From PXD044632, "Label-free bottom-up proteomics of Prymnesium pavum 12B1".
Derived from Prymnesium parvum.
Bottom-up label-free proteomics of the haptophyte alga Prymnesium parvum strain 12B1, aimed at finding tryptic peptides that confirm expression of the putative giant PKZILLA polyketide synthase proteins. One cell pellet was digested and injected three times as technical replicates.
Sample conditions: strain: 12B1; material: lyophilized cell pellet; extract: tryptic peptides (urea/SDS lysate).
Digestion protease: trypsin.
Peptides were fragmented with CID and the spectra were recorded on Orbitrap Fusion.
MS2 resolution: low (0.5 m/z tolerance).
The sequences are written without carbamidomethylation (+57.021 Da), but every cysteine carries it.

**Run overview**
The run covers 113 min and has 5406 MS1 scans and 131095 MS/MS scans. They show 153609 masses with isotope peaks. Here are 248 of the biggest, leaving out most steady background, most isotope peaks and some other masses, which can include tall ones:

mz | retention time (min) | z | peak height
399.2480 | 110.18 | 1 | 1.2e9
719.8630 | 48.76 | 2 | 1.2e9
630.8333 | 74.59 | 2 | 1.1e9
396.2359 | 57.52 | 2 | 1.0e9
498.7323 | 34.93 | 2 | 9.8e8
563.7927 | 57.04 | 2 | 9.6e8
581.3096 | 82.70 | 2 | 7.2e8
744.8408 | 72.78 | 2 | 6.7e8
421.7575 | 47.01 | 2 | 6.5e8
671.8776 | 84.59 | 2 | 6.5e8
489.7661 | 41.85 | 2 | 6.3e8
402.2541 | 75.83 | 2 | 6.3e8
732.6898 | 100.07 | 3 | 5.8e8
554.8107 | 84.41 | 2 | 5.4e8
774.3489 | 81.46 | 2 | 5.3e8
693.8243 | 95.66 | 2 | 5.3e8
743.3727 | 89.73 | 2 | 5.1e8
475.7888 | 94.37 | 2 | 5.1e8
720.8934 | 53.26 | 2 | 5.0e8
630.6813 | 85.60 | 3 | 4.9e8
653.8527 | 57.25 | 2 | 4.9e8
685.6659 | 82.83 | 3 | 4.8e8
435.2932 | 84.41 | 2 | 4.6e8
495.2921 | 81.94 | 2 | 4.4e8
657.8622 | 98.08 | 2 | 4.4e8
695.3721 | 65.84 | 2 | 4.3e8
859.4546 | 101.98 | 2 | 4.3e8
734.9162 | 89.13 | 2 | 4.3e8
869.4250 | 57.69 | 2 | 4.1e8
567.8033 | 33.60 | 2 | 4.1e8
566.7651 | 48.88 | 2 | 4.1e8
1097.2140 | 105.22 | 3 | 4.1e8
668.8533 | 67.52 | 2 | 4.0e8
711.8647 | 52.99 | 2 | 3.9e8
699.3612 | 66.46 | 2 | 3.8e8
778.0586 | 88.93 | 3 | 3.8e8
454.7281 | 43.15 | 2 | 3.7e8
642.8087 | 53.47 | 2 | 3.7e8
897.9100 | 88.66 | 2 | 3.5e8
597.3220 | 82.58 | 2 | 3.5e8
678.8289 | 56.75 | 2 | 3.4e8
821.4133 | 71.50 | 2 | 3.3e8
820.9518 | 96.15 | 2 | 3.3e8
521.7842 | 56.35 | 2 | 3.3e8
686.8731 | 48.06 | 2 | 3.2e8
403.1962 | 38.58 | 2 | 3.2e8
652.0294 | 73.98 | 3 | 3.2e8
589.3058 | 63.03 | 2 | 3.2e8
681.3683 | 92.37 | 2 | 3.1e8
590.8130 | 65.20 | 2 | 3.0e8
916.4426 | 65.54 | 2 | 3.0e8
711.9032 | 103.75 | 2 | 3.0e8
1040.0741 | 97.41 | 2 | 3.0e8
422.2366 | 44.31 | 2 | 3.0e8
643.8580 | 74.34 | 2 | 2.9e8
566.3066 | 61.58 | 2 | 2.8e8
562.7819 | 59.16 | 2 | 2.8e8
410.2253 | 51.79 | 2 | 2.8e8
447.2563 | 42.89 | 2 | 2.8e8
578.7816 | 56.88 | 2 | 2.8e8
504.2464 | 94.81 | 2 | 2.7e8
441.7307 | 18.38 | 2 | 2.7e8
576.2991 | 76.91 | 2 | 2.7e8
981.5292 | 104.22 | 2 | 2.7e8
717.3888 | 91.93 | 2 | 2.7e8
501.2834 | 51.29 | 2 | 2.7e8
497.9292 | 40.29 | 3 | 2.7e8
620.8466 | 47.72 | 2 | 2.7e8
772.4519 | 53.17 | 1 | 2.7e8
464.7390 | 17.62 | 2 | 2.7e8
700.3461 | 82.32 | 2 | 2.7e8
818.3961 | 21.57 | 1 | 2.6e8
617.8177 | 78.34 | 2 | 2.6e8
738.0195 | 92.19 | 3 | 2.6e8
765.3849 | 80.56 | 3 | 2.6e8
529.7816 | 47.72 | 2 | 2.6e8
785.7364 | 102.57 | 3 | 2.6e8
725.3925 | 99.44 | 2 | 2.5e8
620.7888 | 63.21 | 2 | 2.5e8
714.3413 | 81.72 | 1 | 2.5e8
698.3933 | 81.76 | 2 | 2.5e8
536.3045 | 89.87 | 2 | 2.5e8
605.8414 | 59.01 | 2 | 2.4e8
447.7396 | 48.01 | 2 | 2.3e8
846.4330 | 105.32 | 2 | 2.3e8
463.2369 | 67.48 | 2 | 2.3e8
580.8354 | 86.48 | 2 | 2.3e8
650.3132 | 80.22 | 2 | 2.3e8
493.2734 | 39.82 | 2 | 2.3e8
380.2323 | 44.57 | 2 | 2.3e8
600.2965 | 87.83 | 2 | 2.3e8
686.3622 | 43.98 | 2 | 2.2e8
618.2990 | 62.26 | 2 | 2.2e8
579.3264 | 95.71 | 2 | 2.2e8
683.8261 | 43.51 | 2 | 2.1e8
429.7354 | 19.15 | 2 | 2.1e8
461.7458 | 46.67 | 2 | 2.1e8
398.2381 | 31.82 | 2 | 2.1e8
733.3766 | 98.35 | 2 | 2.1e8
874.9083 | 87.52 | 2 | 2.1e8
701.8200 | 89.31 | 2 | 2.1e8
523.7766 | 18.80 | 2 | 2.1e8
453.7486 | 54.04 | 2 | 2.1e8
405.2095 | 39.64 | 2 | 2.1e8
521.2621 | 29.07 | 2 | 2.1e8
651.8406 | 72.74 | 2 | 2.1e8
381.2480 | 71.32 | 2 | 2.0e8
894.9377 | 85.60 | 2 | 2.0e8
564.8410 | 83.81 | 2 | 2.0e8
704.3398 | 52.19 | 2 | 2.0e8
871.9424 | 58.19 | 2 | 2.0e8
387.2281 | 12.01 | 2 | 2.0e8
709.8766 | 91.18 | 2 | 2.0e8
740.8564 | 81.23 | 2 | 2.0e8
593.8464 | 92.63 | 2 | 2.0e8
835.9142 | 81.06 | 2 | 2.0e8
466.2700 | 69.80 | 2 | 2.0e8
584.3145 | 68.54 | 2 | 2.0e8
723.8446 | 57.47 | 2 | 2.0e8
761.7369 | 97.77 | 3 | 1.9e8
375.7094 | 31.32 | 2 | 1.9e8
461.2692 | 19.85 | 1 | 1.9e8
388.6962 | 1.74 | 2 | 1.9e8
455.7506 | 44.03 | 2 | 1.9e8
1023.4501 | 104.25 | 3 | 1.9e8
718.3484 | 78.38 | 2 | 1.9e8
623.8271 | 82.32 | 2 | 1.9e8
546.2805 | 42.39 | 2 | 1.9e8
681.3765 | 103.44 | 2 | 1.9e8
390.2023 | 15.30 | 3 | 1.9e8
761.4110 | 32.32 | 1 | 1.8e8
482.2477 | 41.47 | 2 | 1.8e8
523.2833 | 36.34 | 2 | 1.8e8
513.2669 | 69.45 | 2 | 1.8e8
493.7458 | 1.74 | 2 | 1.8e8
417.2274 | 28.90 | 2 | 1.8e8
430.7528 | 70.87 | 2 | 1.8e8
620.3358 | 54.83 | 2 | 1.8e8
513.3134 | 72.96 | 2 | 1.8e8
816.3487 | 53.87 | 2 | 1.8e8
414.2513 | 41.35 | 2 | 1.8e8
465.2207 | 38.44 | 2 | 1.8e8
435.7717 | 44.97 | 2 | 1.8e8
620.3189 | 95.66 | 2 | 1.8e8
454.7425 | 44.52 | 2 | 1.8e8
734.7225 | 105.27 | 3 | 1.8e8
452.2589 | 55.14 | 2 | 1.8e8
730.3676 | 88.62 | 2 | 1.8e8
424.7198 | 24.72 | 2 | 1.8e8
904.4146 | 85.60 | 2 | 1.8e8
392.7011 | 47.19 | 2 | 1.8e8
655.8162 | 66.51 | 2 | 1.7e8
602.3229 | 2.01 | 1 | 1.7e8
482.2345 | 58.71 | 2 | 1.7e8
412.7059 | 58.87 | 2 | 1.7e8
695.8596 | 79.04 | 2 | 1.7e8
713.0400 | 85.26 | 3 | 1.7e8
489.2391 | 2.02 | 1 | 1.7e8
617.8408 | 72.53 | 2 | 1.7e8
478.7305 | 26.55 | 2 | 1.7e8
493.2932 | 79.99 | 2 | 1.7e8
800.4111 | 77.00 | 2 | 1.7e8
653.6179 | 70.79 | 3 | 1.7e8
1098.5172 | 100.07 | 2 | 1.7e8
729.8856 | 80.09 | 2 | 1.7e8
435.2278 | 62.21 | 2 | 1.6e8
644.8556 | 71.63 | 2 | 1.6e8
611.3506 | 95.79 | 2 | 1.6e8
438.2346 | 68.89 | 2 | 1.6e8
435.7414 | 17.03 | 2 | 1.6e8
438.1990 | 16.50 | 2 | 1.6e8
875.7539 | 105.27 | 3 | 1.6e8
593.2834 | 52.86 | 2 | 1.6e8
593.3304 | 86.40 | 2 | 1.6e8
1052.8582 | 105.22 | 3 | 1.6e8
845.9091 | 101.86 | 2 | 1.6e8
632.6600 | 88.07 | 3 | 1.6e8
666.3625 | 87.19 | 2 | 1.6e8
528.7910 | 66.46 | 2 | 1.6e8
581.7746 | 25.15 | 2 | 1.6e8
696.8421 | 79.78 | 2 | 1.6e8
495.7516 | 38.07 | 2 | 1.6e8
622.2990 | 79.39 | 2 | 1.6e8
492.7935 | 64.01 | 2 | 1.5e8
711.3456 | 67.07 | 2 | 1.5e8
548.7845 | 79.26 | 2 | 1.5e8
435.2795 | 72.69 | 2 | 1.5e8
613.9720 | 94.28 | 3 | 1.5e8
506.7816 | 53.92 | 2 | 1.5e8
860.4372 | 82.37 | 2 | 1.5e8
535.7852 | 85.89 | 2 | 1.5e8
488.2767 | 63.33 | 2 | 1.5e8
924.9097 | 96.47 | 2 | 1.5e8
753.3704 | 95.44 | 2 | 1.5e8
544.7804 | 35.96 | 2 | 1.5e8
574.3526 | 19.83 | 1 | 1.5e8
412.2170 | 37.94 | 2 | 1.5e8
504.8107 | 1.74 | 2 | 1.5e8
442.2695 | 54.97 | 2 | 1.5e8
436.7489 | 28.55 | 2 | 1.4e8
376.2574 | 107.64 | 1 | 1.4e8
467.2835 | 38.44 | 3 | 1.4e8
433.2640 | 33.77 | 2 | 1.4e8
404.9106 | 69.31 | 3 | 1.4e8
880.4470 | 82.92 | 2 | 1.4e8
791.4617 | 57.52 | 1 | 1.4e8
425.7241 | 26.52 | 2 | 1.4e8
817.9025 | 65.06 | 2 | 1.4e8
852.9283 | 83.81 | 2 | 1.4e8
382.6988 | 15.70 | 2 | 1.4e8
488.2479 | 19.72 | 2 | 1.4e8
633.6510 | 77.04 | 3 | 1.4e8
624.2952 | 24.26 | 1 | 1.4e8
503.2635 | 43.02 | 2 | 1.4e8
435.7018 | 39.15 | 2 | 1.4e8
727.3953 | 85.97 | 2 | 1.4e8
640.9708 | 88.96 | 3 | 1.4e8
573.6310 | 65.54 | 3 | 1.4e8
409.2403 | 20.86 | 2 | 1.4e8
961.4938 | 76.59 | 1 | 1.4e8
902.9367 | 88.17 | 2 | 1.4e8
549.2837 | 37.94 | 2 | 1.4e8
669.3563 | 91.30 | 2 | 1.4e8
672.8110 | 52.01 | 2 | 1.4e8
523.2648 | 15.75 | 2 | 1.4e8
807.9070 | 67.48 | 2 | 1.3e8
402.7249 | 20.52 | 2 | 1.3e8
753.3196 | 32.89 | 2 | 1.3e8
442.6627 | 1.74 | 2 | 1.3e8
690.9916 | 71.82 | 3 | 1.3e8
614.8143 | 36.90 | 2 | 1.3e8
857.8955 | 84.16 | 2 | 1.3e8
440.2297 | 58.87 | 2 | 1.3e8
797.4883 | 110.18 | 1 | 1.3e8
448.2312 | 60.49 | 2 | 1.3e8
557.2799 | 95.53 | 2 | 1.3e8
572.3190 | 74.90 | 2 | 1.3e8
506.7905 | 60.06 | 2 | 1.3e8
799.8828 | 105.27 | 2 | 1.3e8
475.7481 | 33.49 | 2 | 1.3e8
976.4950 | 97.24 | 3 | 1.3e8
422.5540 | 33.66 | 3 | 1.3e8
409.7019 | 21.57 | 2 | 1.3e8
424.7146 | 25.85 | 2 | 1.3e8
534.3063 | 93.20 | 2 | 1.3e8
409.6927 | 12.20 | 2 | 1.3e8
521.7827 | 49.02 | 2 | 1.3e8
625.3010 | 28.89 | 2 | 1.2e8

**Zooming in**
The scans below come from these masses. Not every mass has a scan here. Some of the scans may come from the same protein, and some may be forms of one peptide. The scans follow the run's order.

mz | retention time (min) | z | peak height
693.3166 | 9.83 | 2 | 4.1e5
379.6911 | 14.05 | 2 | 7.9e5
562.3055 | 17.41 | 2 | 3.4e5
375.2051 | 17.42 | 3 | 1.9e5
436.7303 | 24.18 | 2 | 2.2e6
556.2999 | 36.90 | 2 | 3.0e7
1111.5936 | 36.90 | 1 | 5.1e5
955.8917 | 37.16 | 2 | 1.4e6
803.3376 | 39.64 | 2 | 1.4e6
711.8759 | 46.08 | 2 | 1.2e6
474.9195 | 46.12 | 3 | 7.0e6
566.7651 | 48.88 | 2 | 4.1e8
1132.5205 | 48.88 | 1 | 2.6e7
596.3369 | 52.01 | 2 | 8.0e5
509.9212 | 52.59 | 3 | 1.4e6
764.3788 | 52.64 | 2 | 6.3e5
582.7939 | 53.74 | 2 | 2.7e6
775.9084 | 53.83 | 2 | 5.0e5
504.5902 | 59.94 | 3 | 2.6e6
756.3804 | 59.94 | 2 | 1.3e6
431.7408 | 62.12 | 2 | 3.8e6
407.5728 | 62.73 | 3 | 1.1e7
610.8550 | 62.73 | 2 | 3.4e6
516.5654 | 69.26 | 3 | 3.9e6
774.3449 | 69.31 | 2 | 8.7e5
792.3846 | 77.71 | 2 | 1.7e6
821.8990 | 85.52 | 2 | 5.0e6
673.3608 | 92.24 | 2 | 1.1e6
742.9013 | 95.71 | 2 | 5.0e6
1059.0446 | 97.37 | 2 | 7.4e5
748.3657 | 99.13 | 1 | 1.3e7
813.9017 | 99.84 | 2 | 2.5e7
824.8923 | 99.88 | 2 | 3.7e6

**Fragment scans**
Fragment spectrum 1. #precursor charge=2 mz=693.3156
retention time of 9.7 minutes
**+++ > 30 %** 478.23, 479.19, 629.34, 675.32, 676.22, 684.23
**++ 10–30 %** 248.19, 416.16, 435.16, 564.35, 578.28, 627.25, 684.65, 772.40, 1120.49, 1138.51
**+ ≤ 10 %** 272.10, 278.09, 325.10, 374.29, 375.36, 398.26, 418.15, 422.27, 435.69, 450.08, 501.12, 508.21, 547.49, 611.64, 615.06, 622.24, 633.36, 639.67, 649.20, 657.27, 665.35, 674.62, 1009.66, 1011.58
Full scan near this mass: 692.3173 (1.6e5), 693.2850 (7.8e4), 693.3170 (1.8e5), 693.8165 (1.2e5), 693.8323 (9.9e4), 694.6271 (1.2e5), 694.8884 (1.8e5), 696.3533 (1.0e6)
Best candidate: EQIDQHASGGDTK
Probability correct: 90%
Next best: none
Protein: Uncharacterized protein (AB1Y20_020383, A0AB34JXG0)
Fragment ions:
684.23 p-18^2
1120.49 b11-18
564.35 y6
1138.51 b11
248.19 y2
772.40 y8
508.21 y10^2

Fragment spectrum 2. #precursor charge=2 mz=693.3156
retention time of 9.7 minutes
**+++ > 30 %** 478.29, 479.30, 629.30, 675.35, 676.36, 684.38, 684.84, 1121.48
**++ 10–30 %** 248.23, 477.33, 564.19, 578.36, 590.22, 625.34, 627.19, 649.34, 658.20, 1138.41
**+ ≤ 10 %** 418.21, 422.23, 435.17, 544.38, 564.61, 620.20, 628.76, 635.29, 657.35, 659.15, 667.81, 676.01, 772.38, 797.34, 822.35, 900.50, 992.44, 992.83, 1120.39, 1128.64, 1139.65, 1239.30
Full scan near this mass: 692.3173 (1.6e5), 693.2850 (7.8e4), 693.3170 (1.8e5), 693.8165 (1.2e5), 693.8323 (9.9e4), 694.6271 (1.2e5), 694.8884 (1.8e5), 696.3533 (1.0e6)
Same precursor as scan 1 and at about the same time. Recurring here: scan 1's b11, y2, y6 and y8.
Best candidate: EQIDQHASGGDTK
Probability correct: 99%
Next best: none
Protein: Uncharacterized protein (AB1Y20_020383, A0AB34JXG0)
Fragment ions:
684.38 p-18^2
1121.48 b11-17
564.19 y6
248.23 y2
1138.41 b11
477.33 y5
822.35 b7
900.50 y9
772.38 y8
635.29 y7
1128.64 y11
1120.39 b11-18
628.76 y12^2

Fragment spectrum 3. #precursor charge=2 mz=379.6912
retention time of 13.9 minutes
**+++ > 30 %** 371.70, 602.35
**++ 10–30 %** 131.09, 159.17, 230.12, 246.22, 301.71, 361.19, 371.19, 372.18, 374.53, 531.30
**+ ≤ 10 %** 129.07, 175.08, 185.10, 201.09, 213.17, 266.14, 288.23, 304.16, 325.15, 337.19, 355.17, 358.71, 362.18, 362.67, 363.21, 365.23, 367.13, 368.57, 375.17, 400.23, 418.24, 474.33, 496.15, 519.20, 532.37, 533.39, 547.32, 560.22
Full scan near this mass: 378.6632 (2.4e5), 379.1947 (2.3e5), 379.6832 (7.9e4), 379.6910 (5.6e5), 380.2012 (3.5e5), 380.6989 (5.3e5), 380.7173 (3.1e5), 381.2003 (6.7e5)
Best candidate: no reliable match

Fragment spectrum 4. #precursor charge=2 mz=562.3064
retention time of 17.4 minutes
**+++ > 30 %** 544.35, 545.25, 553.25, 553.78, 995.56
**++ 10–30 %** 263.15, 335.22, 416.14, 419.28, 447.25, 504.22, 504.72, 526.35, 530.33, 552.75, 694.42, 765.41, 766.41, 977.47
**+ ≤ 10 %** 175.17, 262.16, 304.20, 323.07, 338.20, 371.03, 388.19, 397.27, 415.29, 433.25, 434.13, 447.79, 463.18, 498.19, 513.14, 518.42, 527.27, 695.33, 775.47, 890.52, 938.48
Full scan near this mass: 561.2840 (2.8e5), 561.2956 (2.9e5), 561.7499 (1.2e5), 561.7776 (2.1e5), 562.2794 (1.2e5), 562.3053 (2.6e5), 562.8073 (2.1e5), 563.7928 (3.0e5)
Best candidate: KGYAQLQTSK
Probability correct: 99%
Next best: none
Protein: RING-type E3 ubiquitin transferase (AB1Y20_008435, A0AB34IUI7)
Fragment ions:
553.25 p-18^2
995.56 y9
530.33 b5-18
335.22 y3
977.47 b9
388.19 y7^2
938.48 y8
775.47 y7
890.52 b8
498.19 y9^2
463.18 y4

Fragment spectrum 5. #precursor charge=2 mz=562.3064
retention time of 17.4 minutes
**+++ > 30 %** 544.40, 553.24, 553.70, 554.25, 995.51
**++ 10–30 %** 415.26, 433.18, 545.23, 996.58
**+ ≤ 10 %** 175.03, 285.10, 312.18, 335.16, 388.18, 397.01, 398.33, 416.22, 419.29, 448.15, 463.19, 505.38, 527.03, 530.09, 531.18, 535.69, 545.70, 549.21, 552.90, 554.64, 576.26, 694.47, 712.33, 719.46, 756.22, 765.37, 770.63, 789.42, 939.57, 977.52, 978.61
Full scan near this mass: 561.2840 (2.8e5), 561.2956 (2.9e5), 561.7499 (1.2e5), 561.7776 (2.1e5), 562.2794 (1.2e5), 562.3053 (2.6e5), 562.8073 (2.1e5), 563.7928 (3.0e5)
The same precursor as scan 4 and at about the same time. Recurring here: scan 4's y3, y4, y7^2 and y9.
Best candidate: KGYAQLQTSK
Probability correct: 99%
Next best: none
Protein: RING-type E3 ubiquitin transferase (AB1Y20_008435, A0AB34IUI7)
Fragment ions:
553.70 p-18^2
995.51 y9
554.25 p-17^2
996.58 y9+i
463.19 y4
335.16 y3
388.18 y7^2
576.26 y5
789.42 b7

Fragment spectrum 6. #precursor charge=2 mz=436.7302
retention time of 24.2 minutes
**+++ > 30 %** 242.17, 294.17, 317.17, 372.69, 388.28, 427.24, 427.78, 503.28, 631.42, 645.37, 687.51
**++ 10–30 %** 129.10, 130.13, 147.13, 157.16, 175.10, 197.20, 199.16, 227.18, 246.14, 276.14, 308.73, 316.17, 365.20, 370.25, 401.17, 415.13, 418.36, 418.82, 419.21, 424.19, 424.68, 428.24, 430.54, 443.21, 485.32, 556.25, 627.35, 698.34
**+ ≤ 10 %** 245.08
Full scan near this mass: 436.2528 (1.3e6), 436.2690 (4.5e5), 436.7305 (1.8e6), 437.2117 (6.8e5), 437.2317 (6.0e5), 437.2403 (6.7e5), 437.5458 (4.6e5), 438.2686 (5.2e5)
Best candidate: GALQDAAAR
Probability correct: 99%
Next best: none
Protein: SGNH hydrolase-type esterase domain-containing protein (AB1Y20_022000, A0AB34JF27)
Fragment ions:
372.69 y7^2
503.28 y5
631.42 y6
427.24 p-18^2
242.17 b3
388.28 y4
317.17 y3
370.25 b4
246.14 y2
175.10 y1
129.10 b2
698.34 b8
627.35 b7
485.32 b5
316.17 y6^2
157.16 y1-18
556.25 b6

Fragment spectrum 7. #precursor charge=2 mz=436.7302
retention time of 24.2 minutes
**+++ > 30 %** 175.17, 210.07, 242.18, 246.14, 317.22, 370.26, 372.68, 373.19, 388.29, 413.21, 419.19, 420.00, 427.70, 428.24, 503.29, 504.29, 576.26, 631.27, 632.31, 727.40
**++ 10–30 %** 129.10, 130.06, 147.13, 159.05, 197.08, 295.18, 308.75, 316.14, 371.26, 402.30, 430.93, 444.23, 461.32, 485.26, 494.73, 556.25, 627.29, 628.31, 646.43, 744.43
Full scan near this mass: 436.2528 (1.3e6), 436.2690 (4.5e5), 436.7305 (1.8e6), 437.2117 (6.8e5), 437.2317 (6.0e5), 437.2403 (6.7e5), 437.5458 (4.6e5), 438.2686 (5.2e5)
The same precursor as scan 6 and at about the same time. Recurring here: scan 6's y1, y2, y3, y4, y5, y6, y6^2 and y7^2.
Best candidate: GALQDAAAR
Probability correct: 99%
Next best: none
Protein: SGNH hydrolase-type esterase domain-containing protein (AB1Y20_022000, A0AB34JF27)
Fragment ions:
631.27 y6
503.29 y5
242.18 b3
372.68 y7^2
632.31 y6+i
427.70 p-18^2
370.26 b4
246.14 y2
388.29 y4
175.17 y1
317.22 y3
504.29 y5+i
627.29 b7
316.14 y6^2
485.26 b5
744.43 y7
129.10 b2
556.25 b6

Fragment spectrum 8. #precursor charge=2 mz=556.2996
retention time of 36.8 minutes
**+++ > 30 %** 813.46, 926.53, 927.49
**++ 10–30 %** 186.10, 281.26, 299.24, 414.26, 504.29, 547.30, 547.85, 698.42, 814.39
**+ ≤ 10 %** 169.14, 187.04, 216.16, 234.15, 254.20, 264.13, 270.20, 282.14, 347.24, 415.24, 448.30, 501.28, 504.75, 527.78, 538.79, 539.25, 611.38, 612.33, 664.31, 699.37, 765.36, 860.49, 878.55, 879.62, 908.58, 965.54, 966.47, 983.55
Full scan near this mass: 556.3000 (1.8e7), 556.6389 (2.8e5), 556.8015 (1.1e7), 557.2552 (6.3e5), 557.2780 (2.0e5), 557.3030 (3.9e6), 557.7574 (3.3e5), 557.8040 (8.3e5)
Best candidate: GKLDSYTLSK
Probability correct: 99%
Next best: none
Protein: Ribosomal protein L10e/L16 domain-containing protein (AB1Y20_003909, A0AB34J8C3)
Fragment ions:
926.53 y8
813.46 y7
927.49 y8+i
186.10 b2
698.42 y6
414.26 b4
281.26 b3-18
814.39 y7+i
547.30 p-18^2
299.24 b3
699.37 y6+i
878.55 b8
234.15 y2
448.30 y4
965.54 b9
611.38 y5
347.24 y3
966.47 b9+i
664.31 b6
169.14 b2-17
415.24 b4+i
527.78 y9^2
860.49 b8-18
765.36 b7
501.28 b5
879.62 b8+i
612.33 y5+i
216.16 y2-18
908.58 y8-18

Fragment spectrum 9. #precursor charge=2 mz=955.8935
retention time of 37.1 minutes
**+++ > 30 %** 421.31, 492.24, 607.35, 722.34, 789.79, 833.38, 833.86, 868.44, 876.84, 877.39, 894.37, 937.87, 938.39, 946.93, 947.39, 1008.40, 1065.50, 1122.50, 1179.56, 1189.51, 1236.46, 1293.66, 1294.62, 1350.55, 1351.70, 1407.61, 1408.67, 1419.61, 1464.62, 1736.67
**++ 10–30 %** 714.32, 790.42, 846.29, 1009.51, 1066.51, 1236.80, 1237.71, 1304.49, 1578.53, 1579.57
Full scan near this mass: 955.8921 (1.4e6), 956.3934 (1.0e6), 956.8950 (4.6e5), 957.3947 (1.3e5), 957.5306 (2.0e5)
Best candidate: SASSGGGGGGGGGGGGGDDDAFVR
Probability correct: 99%
Next best: none
Protein: AAA+ ATPase domain-containing protein (AB1Y20_020732, A0AB34JW07)
Fragment ions:
789.79 y20^2
876.84 y22^2
1179.56 y13
1065.50 y11
1350.55 y16
946.93 p-18^2
492.24 y4
1293.66 y15
1122.50 y12
894.37 y8
1008.40 y10
722.34 y6
1407.61 y17
1419.61 b20
421.31 y3
1736.67 b23
833.38 y21^2
1464.62 y18
1408.67 y17+i
607.35 y5
1351.70 y16+i
1236.46 y14
1294.62 y15+i
1189.51 b18
714.32 b11-18
1066.51 y11+i
1304.49 b19
846.29 b13
1578.53 y20
1579.57 y20+i
1009.51 y10+i

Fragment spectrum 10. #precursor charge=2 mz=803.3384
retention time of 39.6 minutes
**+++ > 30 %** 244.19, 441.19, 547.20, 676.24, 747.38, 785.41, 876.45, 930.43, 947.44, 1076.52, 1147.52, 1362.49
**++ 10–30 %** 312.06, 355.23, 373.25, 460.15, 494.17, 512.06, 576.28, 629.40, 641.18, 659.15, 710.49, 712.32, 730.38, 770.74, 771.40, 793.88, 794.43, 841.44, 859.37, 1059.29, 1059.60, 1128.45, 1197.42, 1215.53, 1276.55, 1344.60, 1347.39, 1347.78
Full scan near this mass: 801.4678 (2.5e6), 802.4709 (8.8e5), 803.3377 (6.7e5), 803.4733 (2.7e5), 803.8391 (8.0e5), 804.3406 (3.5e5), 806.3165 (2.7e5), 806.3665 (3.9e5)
Best candidate: EEAEAEAEAESSEPK
Probability correct: 99%
Next best: none
Protein: AAA+ ATPase domain-containing protein (AB1Y20_020732, A0AB34JW07)
Fragment ions:
947.44 y9
876.45 y8
747.38 y7
1076.52 y10
1147.52 y11
547.20 y5
441.19 b4-18
676.24 y6
1362.49 b13
930.43 b9
244.19 y2
312.06 b3-18
659.15 b6
859.37 b8
1276.55 y12
1347.78 y13
730.38 b7 or y7-17
794.43 p-18^2
641.18 b6-18
1128.45 b11-18
841.44 b8-18
1059.29 b10
460.15 y4
1215.53 b12-18
373.25 y3
1344.60 b13-18
712.32 b7-18
355.23 y3-18

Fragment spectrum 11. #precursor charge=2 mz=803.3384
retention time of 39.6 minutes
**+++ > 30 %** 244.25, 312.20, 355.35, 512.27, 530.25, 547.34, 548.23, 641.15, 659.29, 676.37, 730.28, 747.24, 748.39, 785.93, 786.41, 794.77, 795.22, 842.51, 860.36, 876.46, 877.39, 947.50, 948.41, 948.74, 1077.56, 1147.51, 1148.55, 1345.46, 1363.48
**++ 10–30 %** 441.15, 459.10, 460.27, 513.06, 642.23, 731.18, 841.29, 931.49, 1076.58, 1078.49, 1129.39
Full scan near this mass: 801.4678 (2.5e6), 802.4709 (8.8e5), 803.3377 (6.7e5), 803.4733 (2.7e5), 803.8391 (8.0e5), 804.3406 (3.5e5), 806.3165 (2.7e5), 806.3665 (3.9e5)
Same precursor as scan 10 and at about the same time. Recurring here: that scan's y4, y5, y6, y7, y8, y9, y10 and y11.
Best candidate: EEAEAEAEAESSEPK
Probability correct: 99%
Next best: none
Protein: AAA+ ATPase domain-containing protein (AB1Y20_020732, A0AB34JW07)
Fragment ions:
547.34 y5
876.46 y8
1147.51 y11
730.28 b7
947.50 y9
676.37 y6
794.77 p-18^2
244.25 y2
659.29 b6
512.27 b5-18
530.25 b5
747.24 y7
312.20 b3-18
460.27 y4
441.15 b4-18
841.29 b8-18
731.18 b7+i
1076.58 y10
459.10 b4

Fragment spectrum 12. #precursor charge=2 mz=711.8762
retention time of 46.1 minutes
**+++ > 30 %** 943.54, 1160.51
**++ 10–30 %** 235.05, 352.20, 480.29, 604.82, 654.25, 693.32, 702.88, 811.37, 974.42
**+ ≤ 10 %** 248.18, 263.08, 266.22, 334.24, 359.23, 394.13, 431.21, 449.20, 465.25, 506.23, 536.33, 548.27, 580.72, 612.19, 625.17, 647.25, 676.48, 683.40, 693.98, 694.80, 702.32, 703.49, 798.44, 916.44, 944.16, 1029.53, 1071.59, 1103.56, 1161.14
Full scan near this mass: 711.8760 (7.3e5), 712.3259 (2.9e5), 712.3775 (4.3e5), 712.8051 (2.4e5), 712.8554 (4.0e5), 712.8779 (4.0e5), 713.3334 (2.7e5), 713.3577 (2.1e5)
Best candidate: DVHKPQVMEALR
Probability correct: 99%
Next best: none
Protein: Ribosomal protein L10e/L16 domain-containing protein (AB1Y20_003909, A0AB34J8C3)
Fragment ions:
943.54 y8
480.29 b4
702.88 p-18^2
352.20 b3
604.82 y10^2
654.25 y11^2
334.24 b3-18
1071.59 y9
536.33 y9^2
359.23 y3

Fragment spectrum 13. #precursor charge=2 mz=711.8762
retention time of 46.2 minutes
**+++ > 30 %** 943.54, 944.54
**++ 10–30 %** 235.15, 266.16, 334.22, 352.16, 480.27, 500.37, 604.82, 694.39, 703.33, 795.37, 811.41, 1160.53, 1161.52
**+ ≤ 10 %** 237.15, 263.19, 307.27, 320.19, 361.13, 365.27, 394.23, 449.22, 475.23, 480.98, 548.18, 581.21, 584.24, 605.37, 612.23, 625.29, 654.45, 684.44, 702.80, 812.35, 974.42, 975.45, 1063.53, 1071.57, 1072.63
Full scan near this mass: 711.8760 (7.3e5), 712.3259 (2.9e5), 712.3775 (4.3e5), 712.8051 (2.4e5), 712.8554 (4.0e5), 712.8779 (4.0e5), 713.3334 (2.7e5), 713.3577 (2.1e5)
The same precursor as scan 12 and at about the same time. Shared peaks include that scan's b3, b4, y8, y9, y10^2 and y11^2.
Best candidate: DVHKPQVMEALR
Probability correct: 90%
Next best: none
Protein: Ribosomal protein L10e/L16 domain-containing protein (AB1Y20_003909, A0AB34J8C3)
Fragment ions:
943.54 y8
944.54 y8+i
480.27 b4
352.16 b3
604.82 y10^2
334.22 b3-18
702.80 p-18^2
654.45 y11^2
1071.57 y9
1072.63 y9+i

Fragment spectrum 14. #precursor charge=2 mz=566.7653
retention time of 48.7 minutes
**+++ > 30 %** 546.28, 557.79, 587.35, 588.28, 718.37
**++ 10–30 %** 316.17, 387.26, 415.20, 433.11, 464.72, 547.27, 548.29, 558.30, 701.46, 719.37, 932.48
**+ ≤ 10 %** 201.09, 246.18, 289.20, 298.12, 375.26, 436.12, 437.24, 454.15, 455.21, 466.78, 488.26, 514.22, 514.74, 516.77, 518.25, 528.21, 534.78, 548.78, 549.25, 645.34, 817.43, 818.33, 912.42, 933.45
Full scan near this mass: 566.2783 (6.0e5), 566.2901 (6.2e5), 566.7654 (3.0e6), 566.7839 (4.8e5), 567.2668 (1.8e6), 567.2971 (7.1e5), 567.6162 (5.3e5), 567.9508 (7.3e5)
Best candidate: LSDVMPDEAR
Probability correct: 99%
Next best: none
Protein: Uncharacterized protein (AB1Y20_010594, A0AB34IRV4)
Fragment ions:
587.35 y5
546.28 b5
718.37 y6
557.79 p-18^2
588.28 y5+i
415.20 b4
547.27 b5+i
387.26 a4
932.48 y8
719.37 y6+i
316.17 b3
817.43 y7
933.45 y8+i
518.25 a5
528.21 b5-18
201.09 b2
246.18 y2
375.26 y3
298.12 b3-18
818.33 y7+i
466.78 y8^2

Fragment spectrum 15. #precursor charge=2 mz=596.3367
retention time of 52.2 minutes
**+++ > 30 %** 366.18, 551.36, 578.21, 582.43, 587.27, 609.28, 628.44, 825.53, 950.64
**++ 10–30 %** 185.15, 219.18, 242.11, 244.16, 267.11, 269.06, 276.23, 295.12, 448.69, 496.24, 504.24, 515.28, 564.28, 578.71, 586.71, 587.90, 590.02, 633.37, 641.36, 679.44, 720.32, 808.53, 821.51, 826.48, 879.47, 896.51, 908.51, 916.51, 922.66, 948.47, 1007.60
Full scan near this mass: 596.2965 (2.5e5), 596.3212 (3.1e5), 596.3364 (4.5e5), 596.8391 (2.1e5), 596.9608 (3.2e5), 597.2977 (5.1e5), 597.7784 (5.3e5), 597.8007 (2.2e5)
Best candidate: LQAAEGAPPLPK
Probability correct: 99%
Next best: none
Protein: adenosine deaminase (AB1Y20_004043, A0AB34J9G0)
Fragment ions:
587.27 p-18^2
551.36 y5
950.64 y10
366.18 b4-18
641.36 b7
295.12 b3-18
679.44 y7
948.47 b10
720.32 b8-18
244.16 y2
808.53 y8
496.24 b5-17
242.11 b2
879.47 y9

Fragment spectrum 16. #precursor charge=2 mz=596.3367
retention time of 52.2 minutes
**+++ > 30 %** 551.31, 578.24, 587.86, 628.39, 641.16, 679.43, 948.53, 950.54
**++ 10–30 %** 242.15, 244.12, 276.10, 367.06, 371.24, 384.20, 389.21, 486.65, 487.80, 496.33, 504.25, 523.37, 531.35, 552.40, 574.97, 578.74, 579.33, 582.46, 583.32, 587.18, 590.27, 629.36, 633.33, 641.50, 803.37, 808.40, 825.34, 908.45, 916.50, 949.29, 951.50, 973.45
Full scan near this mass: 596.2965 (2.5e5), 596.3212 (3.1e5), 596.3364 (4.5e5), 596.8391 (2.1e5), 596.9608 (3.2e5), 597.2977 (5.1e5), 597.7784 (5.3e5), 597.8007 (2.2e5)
The same precursor as scan 15 and at about the same time. Shared peaks include scan 15's b2, b10, y2, y5, y7, y8 and y10.
Best candidate: LQAAEGAPPLPK
Probability correct: 90%
Next best: none
Protein: adenosine deaminase (AB1Y20_004043, A0AB34J9G0)
Fragment ions:
551.31 y5
950.54 y10
679.43 y7
948.53 b10
242.15 b2
244.12 y2
587.18 p-18^2
808.40 y8
951.50 y10+i
384.20 b4
496.33 b5-17
552.40 y5+i

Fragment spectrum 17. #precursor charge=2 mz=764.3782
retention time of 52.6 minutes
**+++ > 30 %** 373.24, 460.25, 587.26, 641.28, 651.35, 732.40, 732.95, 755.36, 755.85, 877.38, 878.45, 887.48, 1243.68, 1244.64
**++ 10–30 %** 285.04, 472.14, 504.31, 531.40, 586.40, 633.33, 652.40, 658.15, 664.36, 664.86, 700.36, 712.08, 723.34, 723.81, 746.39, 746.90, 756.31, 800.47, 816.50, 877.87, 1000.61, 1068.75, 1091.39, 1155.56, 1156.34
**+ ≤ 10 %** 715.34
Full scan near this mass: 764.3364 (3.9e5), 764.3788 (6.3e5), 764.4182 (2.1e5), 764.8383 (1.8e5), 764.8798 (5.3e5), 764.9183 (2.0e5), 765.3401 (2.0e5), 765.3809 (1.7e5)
Best candidate: HM[Oxidation]NELSTLNVPTR
Probability correct: 99%
Next best: none
Protein: Uncharacterized protein (AB1Y20_010594, A0AB34IRV4)
Fragment ions:
1243.68 y11
373.24 y3
1244.64 y11+i
755.36 p-18^2
887.48 y8
641.28 b5
1155.56 b10
586.40 y5
1000.61 y9
285.04 b2
700.36 a6
800.47 y7

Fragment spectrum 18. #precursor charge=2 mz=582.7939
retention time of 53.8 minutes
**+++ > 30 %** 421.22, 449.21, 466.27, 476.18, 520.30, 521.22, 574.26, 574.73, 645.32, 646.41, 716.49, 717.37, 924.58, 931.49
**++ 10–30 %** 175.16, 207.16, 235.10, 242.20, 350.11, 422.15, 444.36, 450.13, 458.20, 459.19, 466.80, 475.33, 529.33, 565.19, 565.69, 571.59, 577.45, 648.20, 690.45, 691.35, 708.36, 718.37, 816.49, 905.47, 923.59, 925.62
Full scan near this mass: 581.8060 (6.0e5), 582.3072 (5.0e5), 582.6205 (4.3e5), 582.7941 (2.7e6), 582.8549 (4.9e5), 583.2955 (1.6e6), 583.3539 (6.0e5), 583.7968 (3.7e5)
Best candidate: FSDVAGLQEAK
Probability correct: 99%
Next best: none
Protein: AAA+ ATPase domain-containing protein (AB1Y20_020732, A0AB34JW07)
Fragment ions:
574.26 p-18^2
645.32 y6
421.22 a4
716.49 y7
520.30 b5
449.21 b4
350.11 b3
458.20 y4-17
475.33 y4
577.45 b6
207.16 a2
690.45 b7
235.10 b2

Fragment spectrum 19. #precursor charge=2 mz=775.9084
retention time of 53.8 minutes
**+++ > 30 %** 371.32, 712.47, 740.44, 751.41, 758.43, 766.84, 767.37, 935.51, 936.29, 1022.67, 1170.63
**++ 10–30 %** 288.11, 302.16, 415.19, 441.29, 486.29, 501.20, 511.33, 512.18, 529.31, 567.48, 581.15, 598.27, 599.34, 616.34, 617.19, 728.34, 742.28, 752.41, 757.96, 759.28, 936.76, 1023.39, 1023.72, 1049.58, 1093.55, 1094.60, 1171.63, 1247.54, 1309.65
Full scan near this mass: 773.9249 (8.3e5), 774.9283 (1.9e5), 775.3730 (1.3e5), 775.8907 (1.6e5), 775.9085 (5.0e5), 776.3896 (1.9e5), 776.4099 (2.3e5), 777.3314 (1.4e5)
Best candidate: QLSEASPSPSPVPVR
Probability correct: 99%
Next best: none
Protein: Protein ENHANCED DISEASE RESISTANCE 2 C-terminal domain-containing protein (AB1Y20_018354, A0AB34JP03)
Fragment ions:
935.51 y9
767.37 p-18^2
371.32 y3
1022.67 y10
751.41 y7
1093.55 y11
1309.65 y13
512.18 b5-17
599.34 b6-17
567.48 y5
616.34 b6
598.27 b6-18
529.31 b5
1094.60 y11+i
511.33 b5-18
501.20 a5
441.29 b4-17
752.41 y7+i

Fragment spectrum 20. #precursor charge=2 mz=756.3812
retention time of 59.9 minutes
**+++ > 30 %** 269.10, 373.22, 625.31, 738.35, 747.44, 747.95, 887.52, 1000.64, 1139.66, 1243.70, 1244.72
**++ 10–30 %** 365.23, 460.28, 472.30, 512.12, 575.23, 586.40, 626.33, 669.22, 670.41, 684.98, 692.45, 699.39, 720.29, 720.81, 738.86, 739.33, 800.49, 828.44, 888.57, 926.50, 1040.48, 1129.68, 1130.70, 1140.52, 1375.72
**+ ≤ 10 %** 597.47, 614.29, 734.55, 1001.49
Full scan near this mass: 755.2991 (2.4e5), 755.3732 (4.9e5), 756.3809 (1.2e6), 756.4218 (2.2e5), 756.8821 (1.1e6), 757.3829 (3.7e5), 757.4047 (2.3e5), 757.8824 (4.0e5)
Against scan 17, this peptide measures about 15.99 Da lighter. Recurring here: that scan's y3, y5, y7, y8, y9 and y11. Shifted by that mass: that scan's b2 to 269.10, b5 to 625.31, b10 to 1139.66.
Best candidate: HMNELSTLNVPTR
Probability correct: 99%
Next best: none
Protein: Uncharacterized protein (AB1Y20_010594, A0AB34IRV4)
Fragment ions:
1243.70 y11
373.22 y3
747.44 p-18^2
887.52 y8
1244.72 y11+i
1139.66 b10
1000.64 y9
625.31 b5
269.10 b2
800.49 y7
888.57 y8+i
586.40 y5
1129.68 y10
512.12 b4
365.23 b3-18
472.30 y4
699.39 y6
1140.52 b10+i
926.50 b8
1040.48 b9
1130.70 y10+i
626.33 b5+i
1001.49 y9+i

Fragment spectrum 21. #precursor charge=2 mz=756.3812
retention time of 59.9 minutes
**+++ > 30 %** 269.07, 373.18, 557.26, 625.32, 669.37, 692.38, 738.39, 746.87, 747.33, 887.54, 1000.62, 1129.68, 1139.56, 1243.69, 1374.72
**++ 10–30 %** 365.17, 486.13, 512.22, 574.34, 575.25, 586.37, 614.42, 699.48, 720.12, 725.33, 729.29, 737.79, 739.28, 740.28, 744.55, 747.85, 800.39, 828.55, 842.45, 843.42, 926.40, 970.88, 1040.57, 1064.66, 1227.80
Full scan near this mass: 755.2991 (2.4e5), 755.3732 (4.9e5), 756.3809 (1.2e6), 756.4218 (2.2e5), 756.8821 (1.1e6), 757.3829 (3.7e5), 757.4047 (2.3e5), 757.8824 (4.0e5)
The same precursor as scan 20 and at about the same time. Recurring here: that scan's y3, y5, y6, y7, y8, y9, y10 and y11.
Best candidate: HMNELSTLNVPTR
Probability correct: 99%
Next best: none
Protein: Uncharacterized protein (AB1Y20_010594, A0AB34IRV4)
Fragment ions:
1243.69 y11
747.33 p-18^2
887.54 y8
373.18 y3
625.32 b5
669.37 b12^2
1139.56 b10
1129.68 y10
269.07 b2
1000.62 y9
1374.72 y12
926.40 b8
512.22 b4
365.17 b3-18
586.37 y5
699.48 y6
800.39 y7
1040.57 b9

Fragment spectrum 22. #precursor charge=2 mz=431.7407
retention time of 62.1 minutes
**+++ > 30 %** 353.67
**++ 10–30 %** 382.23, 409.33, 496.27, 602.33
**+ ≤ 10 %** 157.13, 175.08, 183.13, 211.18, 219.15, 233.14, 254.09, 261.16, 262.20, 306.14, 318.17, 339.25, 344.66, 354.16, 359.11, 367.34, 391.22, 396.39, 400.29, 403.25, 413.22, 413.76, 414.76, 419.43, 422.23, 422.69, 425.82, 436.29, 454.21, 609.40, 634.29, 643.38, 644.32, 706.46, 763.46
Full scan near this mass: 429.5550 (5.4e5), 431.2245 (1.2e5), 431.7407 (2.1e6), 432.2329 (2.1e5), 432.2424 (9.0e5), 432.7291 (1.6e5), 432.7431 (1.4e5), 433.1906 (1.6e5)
Best candidate: VGPLSFSR
Probability correct: 99%
Next best: none
Protein: AAA+ ATPase domain-containing protein (AB1Y20_020732, A0AB34JW07)
Fragment ions:
353.67 y6^2
496.27 y4
409.33 y3
382.23 y7^2
706.46 y6
422.69 p-18^2
339.25 a4
763.46 y7
367.34 b4
454.21 b5
609.40 y5
175.08 y1
391.22 y3-18

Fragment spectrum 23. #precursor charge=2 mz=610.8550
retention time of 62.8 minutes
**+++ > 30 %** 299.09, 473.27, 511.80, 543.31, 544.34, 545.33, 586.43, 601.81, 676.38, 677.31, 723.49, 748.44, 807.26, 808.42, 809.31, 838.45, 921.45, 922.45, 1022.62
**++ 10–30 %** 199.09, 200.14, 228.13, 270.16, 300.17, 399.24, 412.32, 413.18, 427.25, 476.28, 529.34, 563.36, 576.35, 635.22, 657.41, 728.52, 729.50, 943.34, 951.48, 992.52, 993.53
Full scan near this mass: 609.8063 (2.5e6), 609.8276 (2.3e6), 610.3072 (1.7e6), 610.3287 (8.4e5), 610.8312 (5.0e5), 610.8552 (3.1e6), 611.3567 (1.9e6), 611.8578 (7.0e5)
Best candidate: VVALDHIGQIR
Probability correct: 99%
Next best: none
Protein: Uncharacterized protein (AB1Y20_010594, A0AB34IRV4)
Fragment ions:
511.80 y9^2
473.27 y4
838.45 y7
601.81 p-18^2
723.49 y6
748.44 b7
1022.62 y9
586.43 y5
270.16 b3
199.09 b2
951.48 y8
635.22 b6
399.24 y3-17
476.28 y8^2

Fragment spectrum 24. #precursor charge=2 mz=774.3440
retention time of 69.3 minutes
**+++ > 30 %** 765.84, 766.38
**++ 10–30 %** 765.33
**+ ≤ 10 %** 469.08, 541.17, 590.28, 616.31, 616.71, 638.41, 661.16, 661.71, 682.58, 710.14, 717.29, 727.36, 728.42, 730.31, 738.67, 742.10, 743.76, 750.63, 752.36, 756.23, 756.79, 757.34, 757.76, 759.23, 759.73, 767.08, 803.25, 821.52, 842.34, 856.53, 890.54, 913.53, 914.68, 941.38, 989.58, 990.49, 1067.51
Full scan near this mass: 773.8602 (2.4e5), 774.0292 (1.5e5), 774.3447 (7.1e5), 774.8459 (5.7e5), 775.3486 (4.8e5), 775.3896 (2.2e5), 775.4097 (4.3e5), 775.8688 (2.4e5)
Best candidate: QSLDDFDHCLAAR
Probability correct: 99%
Next best: none
Protein: Uncharacterized protein (AB1Y20_010594, A0AB34IRV4)
Fragment ions:
765.33 p-18^2
727.36 y6
803.25 b7-18
590.28 y5
728.42 y6+i

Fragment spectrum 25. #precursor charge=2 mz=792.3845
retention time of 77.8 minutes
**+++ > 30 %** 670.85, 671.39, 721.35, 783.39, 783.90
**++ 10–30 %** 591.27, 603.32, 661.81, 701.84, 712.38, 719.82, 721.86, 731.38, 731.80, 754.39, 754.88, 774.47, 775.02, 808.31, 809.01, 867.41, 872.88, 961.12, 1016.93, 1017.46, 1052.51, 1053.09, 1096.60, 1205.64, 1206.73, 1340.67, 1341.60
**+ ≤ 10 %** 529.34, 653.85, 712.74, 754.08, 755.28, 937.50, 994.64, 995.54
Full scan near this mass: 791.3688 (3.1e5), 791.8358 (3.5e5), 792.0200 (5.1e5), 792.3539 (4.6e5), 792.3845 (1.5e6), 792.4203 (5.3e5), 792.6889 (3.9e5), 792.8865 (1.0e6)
Best candidate: AATPFTQLYNEGGSK
Probability correct: 99%
Next best: none
Protein: SGNH hydrolase-type esterase domain-containing protein (AB1Y20_022000, A0AB34JF27)
Fragment ions:
670.85 y12^2
783.39 p-18^2
721.35 y13^2
1340.67 y12
1096.60 y10
591.27 y6
754.39 y7
867.41 y8
995.54 y9

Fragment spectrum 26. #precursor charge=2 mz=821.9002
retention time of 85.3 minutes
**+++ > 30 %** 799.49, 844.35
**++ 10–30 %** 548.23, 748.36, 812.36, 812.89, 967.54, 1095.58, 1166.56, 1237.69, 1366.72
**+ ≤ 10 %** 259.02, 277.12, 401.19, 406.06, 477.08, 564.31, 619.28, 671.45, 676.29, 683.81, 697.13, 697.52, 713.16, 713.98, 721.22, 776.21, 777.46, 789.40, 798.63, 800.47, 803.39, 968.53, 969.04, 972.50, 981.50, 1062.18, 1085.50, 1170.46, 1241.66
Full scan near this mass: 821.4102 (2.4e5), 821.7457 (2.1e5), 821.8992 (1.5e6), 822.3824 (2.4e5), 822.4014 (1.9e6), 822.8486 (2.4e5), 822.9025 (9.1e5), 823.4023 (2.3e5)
Best candidate: LPLSM[Oxidation]LQPAQAAEEE
Probability correct: 99%
Next best: none
Protein: Ribosomal protein L10e/L16 domain-containing protein (AB1Y20_003909, A0AB34J8C3)
Fragment ions:
799.49 b7
844.35 y8
1095.58 b10
1237.69 b12
812.89 p-18^2
1366.72 b13
1166.56 b11
548.23 y5
967.54 b9
676.29 y6
671.45 b6
477.08 y4
968.53 b9+i
277.12 y2
259.02 y2-18
406.06 y3
972.50 y9
800.47 b7+i
1085.50 y10

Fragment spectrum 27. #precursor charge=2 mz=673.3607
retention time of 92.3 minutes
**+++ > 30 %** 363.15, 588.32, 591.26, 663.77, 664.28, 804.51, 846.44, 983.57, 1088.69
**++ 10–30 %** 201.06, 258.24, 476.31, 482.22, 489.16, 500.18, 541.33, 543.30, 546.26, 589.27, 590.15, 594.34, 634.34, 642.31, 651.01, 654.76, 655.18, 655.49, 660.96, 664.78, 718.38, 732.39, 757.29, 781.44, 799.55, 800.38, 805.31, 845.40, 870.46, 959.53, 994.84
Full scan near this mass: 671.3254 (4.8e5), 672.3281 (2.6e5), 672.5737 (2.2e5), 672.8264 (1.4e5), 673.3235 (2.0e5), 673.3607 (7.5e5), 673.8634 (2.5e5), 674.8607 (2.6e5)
Best candidate: SAVELQELLSEK
Probability correct: 99%
Next best: none
Protein: Protein ENHANCED DISEASE RESISTANCE 2 C-terminal domain-containing protein (AB1Y20_018354, A0AB34JP03)
Fragment ions:
363.15 y3
664.28 p-18^2
983.57 b9
846.44 y7
1088.69 y9
594.34 y10^2
870.46 b8
476.31 y4
500.18 b5
258.24 b3
959.53 y8
757.29 b7
718.38 y6
482.22 b5-18

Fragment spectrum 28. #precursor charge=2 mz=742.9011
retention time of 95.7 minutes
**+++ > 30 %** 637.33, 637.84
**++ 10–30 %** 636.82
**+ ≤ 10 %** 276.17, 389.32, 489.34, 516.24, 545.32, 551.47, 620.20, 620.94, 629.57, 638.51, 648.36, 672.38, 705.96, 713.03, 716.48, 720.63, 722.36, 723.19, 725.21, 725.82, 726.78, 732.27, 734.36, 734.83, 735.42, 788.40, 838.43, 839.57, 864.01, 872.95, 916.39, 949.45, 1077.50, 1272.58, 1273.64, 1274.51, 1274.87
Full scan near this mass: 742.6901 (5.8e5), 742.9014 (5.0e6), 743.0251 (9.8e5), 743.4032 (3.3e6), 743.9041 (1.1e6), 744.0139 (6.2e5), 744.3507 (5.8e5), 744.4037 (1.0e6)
Best candidate: LVPVQCWNVLTR
Probability correct: 90%
Next best: none
Protein: Uncharacterized protein (AB1Y20_010594, A0AB34IRV4)
Fragment ions:
637.33 y10^2
1272.58 y10

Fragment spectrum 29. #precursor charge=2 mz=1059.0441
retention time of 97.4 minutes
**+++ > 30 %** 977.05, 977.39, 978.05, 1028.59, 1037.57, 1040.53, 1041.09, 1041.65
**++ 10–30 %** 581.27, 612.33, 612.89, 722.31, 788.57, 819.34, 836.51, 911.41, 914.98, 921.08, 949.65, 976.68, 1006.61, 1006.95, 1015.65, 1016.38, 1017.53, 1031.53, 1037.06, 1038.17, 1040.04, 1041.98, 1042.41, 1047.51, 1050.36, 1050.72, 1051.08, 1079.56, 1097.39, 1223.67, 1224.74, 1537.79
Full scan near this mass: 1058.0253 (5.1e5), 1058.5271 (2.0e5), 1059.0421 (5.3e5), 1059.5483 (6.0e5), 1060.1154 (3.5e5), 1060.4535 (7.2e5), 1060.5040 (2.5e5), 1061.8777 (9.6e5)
Best candidate: unidentified

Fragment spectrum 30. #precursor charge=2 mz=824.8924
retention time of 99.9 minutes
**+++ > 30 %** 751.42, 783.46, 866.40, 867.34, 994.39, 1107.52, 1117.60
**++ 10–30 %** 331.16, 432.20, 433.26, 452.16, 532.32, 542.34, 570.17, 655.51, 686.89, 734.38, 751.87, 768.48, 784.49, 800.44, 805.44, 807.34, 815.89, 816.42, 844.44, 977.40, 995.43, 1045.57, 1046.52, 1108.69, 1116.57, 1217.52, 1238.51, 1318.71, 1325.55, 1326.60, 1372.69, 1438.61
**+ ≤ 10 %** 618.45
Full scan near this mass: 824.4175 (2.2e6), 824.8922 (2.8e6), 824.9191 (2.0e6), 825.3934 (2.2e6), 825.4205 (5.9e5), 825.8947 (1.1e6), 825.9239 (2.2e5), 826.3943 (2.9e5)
Best candidate: LPLSMLQPAQAAEEE plus a sodium ion in place of a proton (+21.982 Da), site not determined
Probability correct: 90%
Next best: none
Protein: Ribosomal protein L10e/L16 domain-containing protein (AB1Y20_003909, A0AB34J8C3)
Fragment ions:
866.40 y8
783.46 b7
994.39 y9
867.34 y8+i
1107.52 y10
1325.55 y12
815.89 p-18^2
1372.69 b13
784.49 b7+i
570.17 y5
977.40 y9-17
542.34 b5
1238.51 y11
655.51 b6
1438.61 y13
1108.69 y10+i
995.43 y9+i
1326.60 y12+i

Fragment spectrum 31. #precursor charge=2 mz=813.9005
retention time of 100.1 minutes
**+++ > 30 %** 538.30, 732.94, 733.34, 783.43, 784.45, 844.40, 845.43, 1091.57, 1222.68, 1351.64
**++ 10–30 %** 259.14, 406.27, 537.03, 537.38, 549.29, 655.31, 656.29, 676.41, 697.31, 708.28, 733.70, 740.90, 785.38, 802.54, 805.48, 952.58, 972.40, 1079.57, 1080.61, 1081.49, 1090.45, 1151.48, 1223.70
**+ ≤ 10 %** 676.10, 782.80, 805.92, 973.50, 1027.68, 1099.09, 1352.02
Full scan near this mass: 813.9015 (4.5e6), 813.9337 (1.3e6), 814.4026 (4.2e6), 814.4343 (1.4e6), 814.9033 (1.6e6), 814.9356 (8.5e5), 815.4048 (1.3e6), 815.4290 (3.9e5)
Relative to scan 26, this peptide measures about 16.00 Da lighter. Recurring here: that scan's y3, y6, y8 and y9. Shifted by that mass: scan 26's b6 to 655.31, b7 to 783.43, b10 to 1079.57.
Best candidate: LPLSMLQPAQAAEEE
Probability correct: 90%
Next best: none
Protein: Ribosomal protein L10e/L16 domain-containing protein (AB1Y20_003909, A0AB34J8C3)
Fragment ions:
844.40 y8
783.43 b7
1079.57 b10
655.31 b6
676.41 y6
259.14 y2-18
406.27 y3
972.40 y9

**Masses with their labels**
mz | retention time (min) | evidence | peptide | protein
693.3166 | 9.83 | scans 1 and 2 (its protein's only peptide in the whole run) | EQIDQHASGGDTK | Uncharacterized protein (A0AB34JXG0) (rests on one peptide)
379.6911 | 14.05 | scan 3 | unknown | -
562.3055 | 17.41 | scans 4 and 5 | KGYAQLQTSK | RING-type E3 ubiquitin transferase (A0AB34IUI7)
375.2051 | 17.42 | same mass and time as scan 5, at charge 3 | KGYAQLQTSK | RING-type E3 ubiquitin transferase (A0AB34IUI7)
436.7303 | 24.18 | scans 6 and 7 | GALQDAAAR | SGNH hydrolase-type esterase domain-containing protein (A0AB34JF27)
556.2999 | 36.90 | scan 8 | GKLDSYTLSK | Ribosomal protein L10e/L16 domain-containing protein (A0AB34J8C3)
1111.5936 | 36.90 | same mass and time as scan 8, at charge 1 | GKLDSYTLSK | Ribosomal protein L10e/L16 domain-containing protein (A0AB34J8C3)
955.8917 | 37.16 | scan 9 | SASSGGGGGGGGGGGGGDDDAFVR | AAA+ ATPase domain-containing protein (A0AB34JW07)
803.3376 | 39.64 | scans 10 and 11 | EEAEAEAEAESSEPK | AAA+ ATPase domain-containing protein (A0AB34JW07)
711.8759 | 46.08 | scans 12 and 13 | DVHKPQVMEALR | Ribosomal protein L10e/L16 domain-containing protein (A0AB34J8C3)
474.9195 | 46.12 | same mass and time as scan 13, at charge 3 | DVHKPQVMEALR | Ribosomal protein L10e/L16 domain-containing protein (A0AB34J8C3)
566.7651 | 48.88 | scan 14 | LSDVMPDEAR | Uncharacterized protein (A0AB34IRV4)
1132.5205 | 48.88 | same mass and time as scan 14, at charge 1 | LSDVMPDEAR | Uncharacterized protein (A0AB34IRV4)
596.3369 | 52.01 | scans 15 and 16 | LQAAEGAPPLPK | adenosine deaminase (A0AB34J9G0)
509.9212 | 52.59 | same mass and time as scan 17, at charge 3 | HM[Oxidation]NELSTLNVPTR | Uncharacterized protein (A0AB34IRV4)
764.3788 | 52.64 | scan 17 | HM[Oxidation]NELSTLNVPTR | Uncharacterized protein (A0AB34IRV4)
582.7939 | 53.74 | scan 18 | FSDVAGLQEAK | AAA+ ATPase domain-containing protein (A0AB34JW07)
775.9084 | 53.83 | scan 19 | QLSEASPSPSPVPVR | Protein ENHANCED DISEASE RESISTANCE 2 C-terminal domain-containing protein (A0AB34JP03)
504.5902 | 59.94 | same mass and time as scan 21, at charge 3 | HMNELSTLNVPTR | Uncharacterized protein (A0AB34IRV4)
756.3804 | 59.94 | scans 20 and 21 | HMNELSTLNVPTR | Uncharacterized protein (A0AB34IRV4)
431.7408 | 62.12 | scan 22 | VGPLSFSR | AAA+ ATPase domain-containing protein (A0AB34JW07)
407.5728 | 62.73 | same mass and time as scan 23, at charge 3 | VVALDHIGQIR | Uncharacterized protein (A0AB34IRV4)
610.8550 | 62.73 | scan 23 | VVALDHIGQIR | Uncharacterized protein (A0AB34IRV4)
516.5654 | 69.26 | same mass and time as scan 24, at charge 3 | QSLDDFDHCLAAR | Uncharacterized protein (A0AB34IRV4)
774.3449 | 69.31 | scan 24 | QSLDDFDHCLAAR | Uncharacterized protein (A0AB34IRV4)
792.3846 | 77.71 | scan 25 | AATPFTQLYNEGGSK | SGNH hydrolase-type esterase domain-containing protein (A0AB34JF27)
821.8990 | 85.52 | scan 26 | LPLSM[Oxidation]LQPAQAAEEE | Ribosomal protein L10e/L16 domain-containing protein (A0AB34J8C3)
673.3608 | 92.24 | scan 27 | SAVELQELLSEK | Protein ENHANCED DISEASE RESISTANCE 2 C-terminal domain-containing protein (A0AB34JP03)
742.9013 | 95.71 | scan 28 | LVPVQCWNVLTR | Uncharacterized protein (A0AB34IRV4)
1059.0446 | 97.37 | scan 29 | unknown | -
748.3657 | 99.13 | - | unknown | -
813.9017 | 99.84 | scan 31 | LPLSMLQPAQAAEEE | Ribosomal protein L10e/L16 domain-containing protein (A0AB34J8C3)
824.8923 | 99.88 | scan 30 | LPLSMLQPAQAAEEE with a sodium ion in place of a proton (+21.982 Da) (unlocalised) | Ribosomal protein L10e/L16 domain-containing protein (A0AB34J8C3)

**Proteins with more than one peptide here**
- Scans 6, 7 and 25: 2 peptides of SGNH hydrolase-type esterase domain-containing protein (AB1Y20_022000, A0AB34JF27). These scans cover residues 193-207 and 252-260 of its 485 residues.
- Scans 8, 12, 13, 26, 30 and 31: 3 peptides of Ribosomal protein L10e/L16 domain-containing protein (AB1Y20_003909, A0AB34J8C3). These scans cover residues 142-153 and 204-228 of its 228 residues.
- Scans 9, 10, 11, 18 and 22: 4 peptides of AAA+ ATPase domain-containing protein (AB1Y20_020732, A0AB34JW07). These scans cover residues 59-97, 278-288 and 641-648 of its 740 residues.
- Scans 14, 17, 20, 21, 23, 24 and 28: 5 peptides of Uncharacterized protein (AB1Y20_010594, A0AB34IRV4). These scans cover residues 22-58, 198-209 and 261-270 of its 326 residues.
- Scans 19 and 27: 2 peptides of Protein ENHANCED DISEASE RESISTANCE 2 C-terminal domain-containing protein (AB1Y20_018354, A0AB34JP03). These scans cover residues 90-104 and 115-126 of its 369 residues.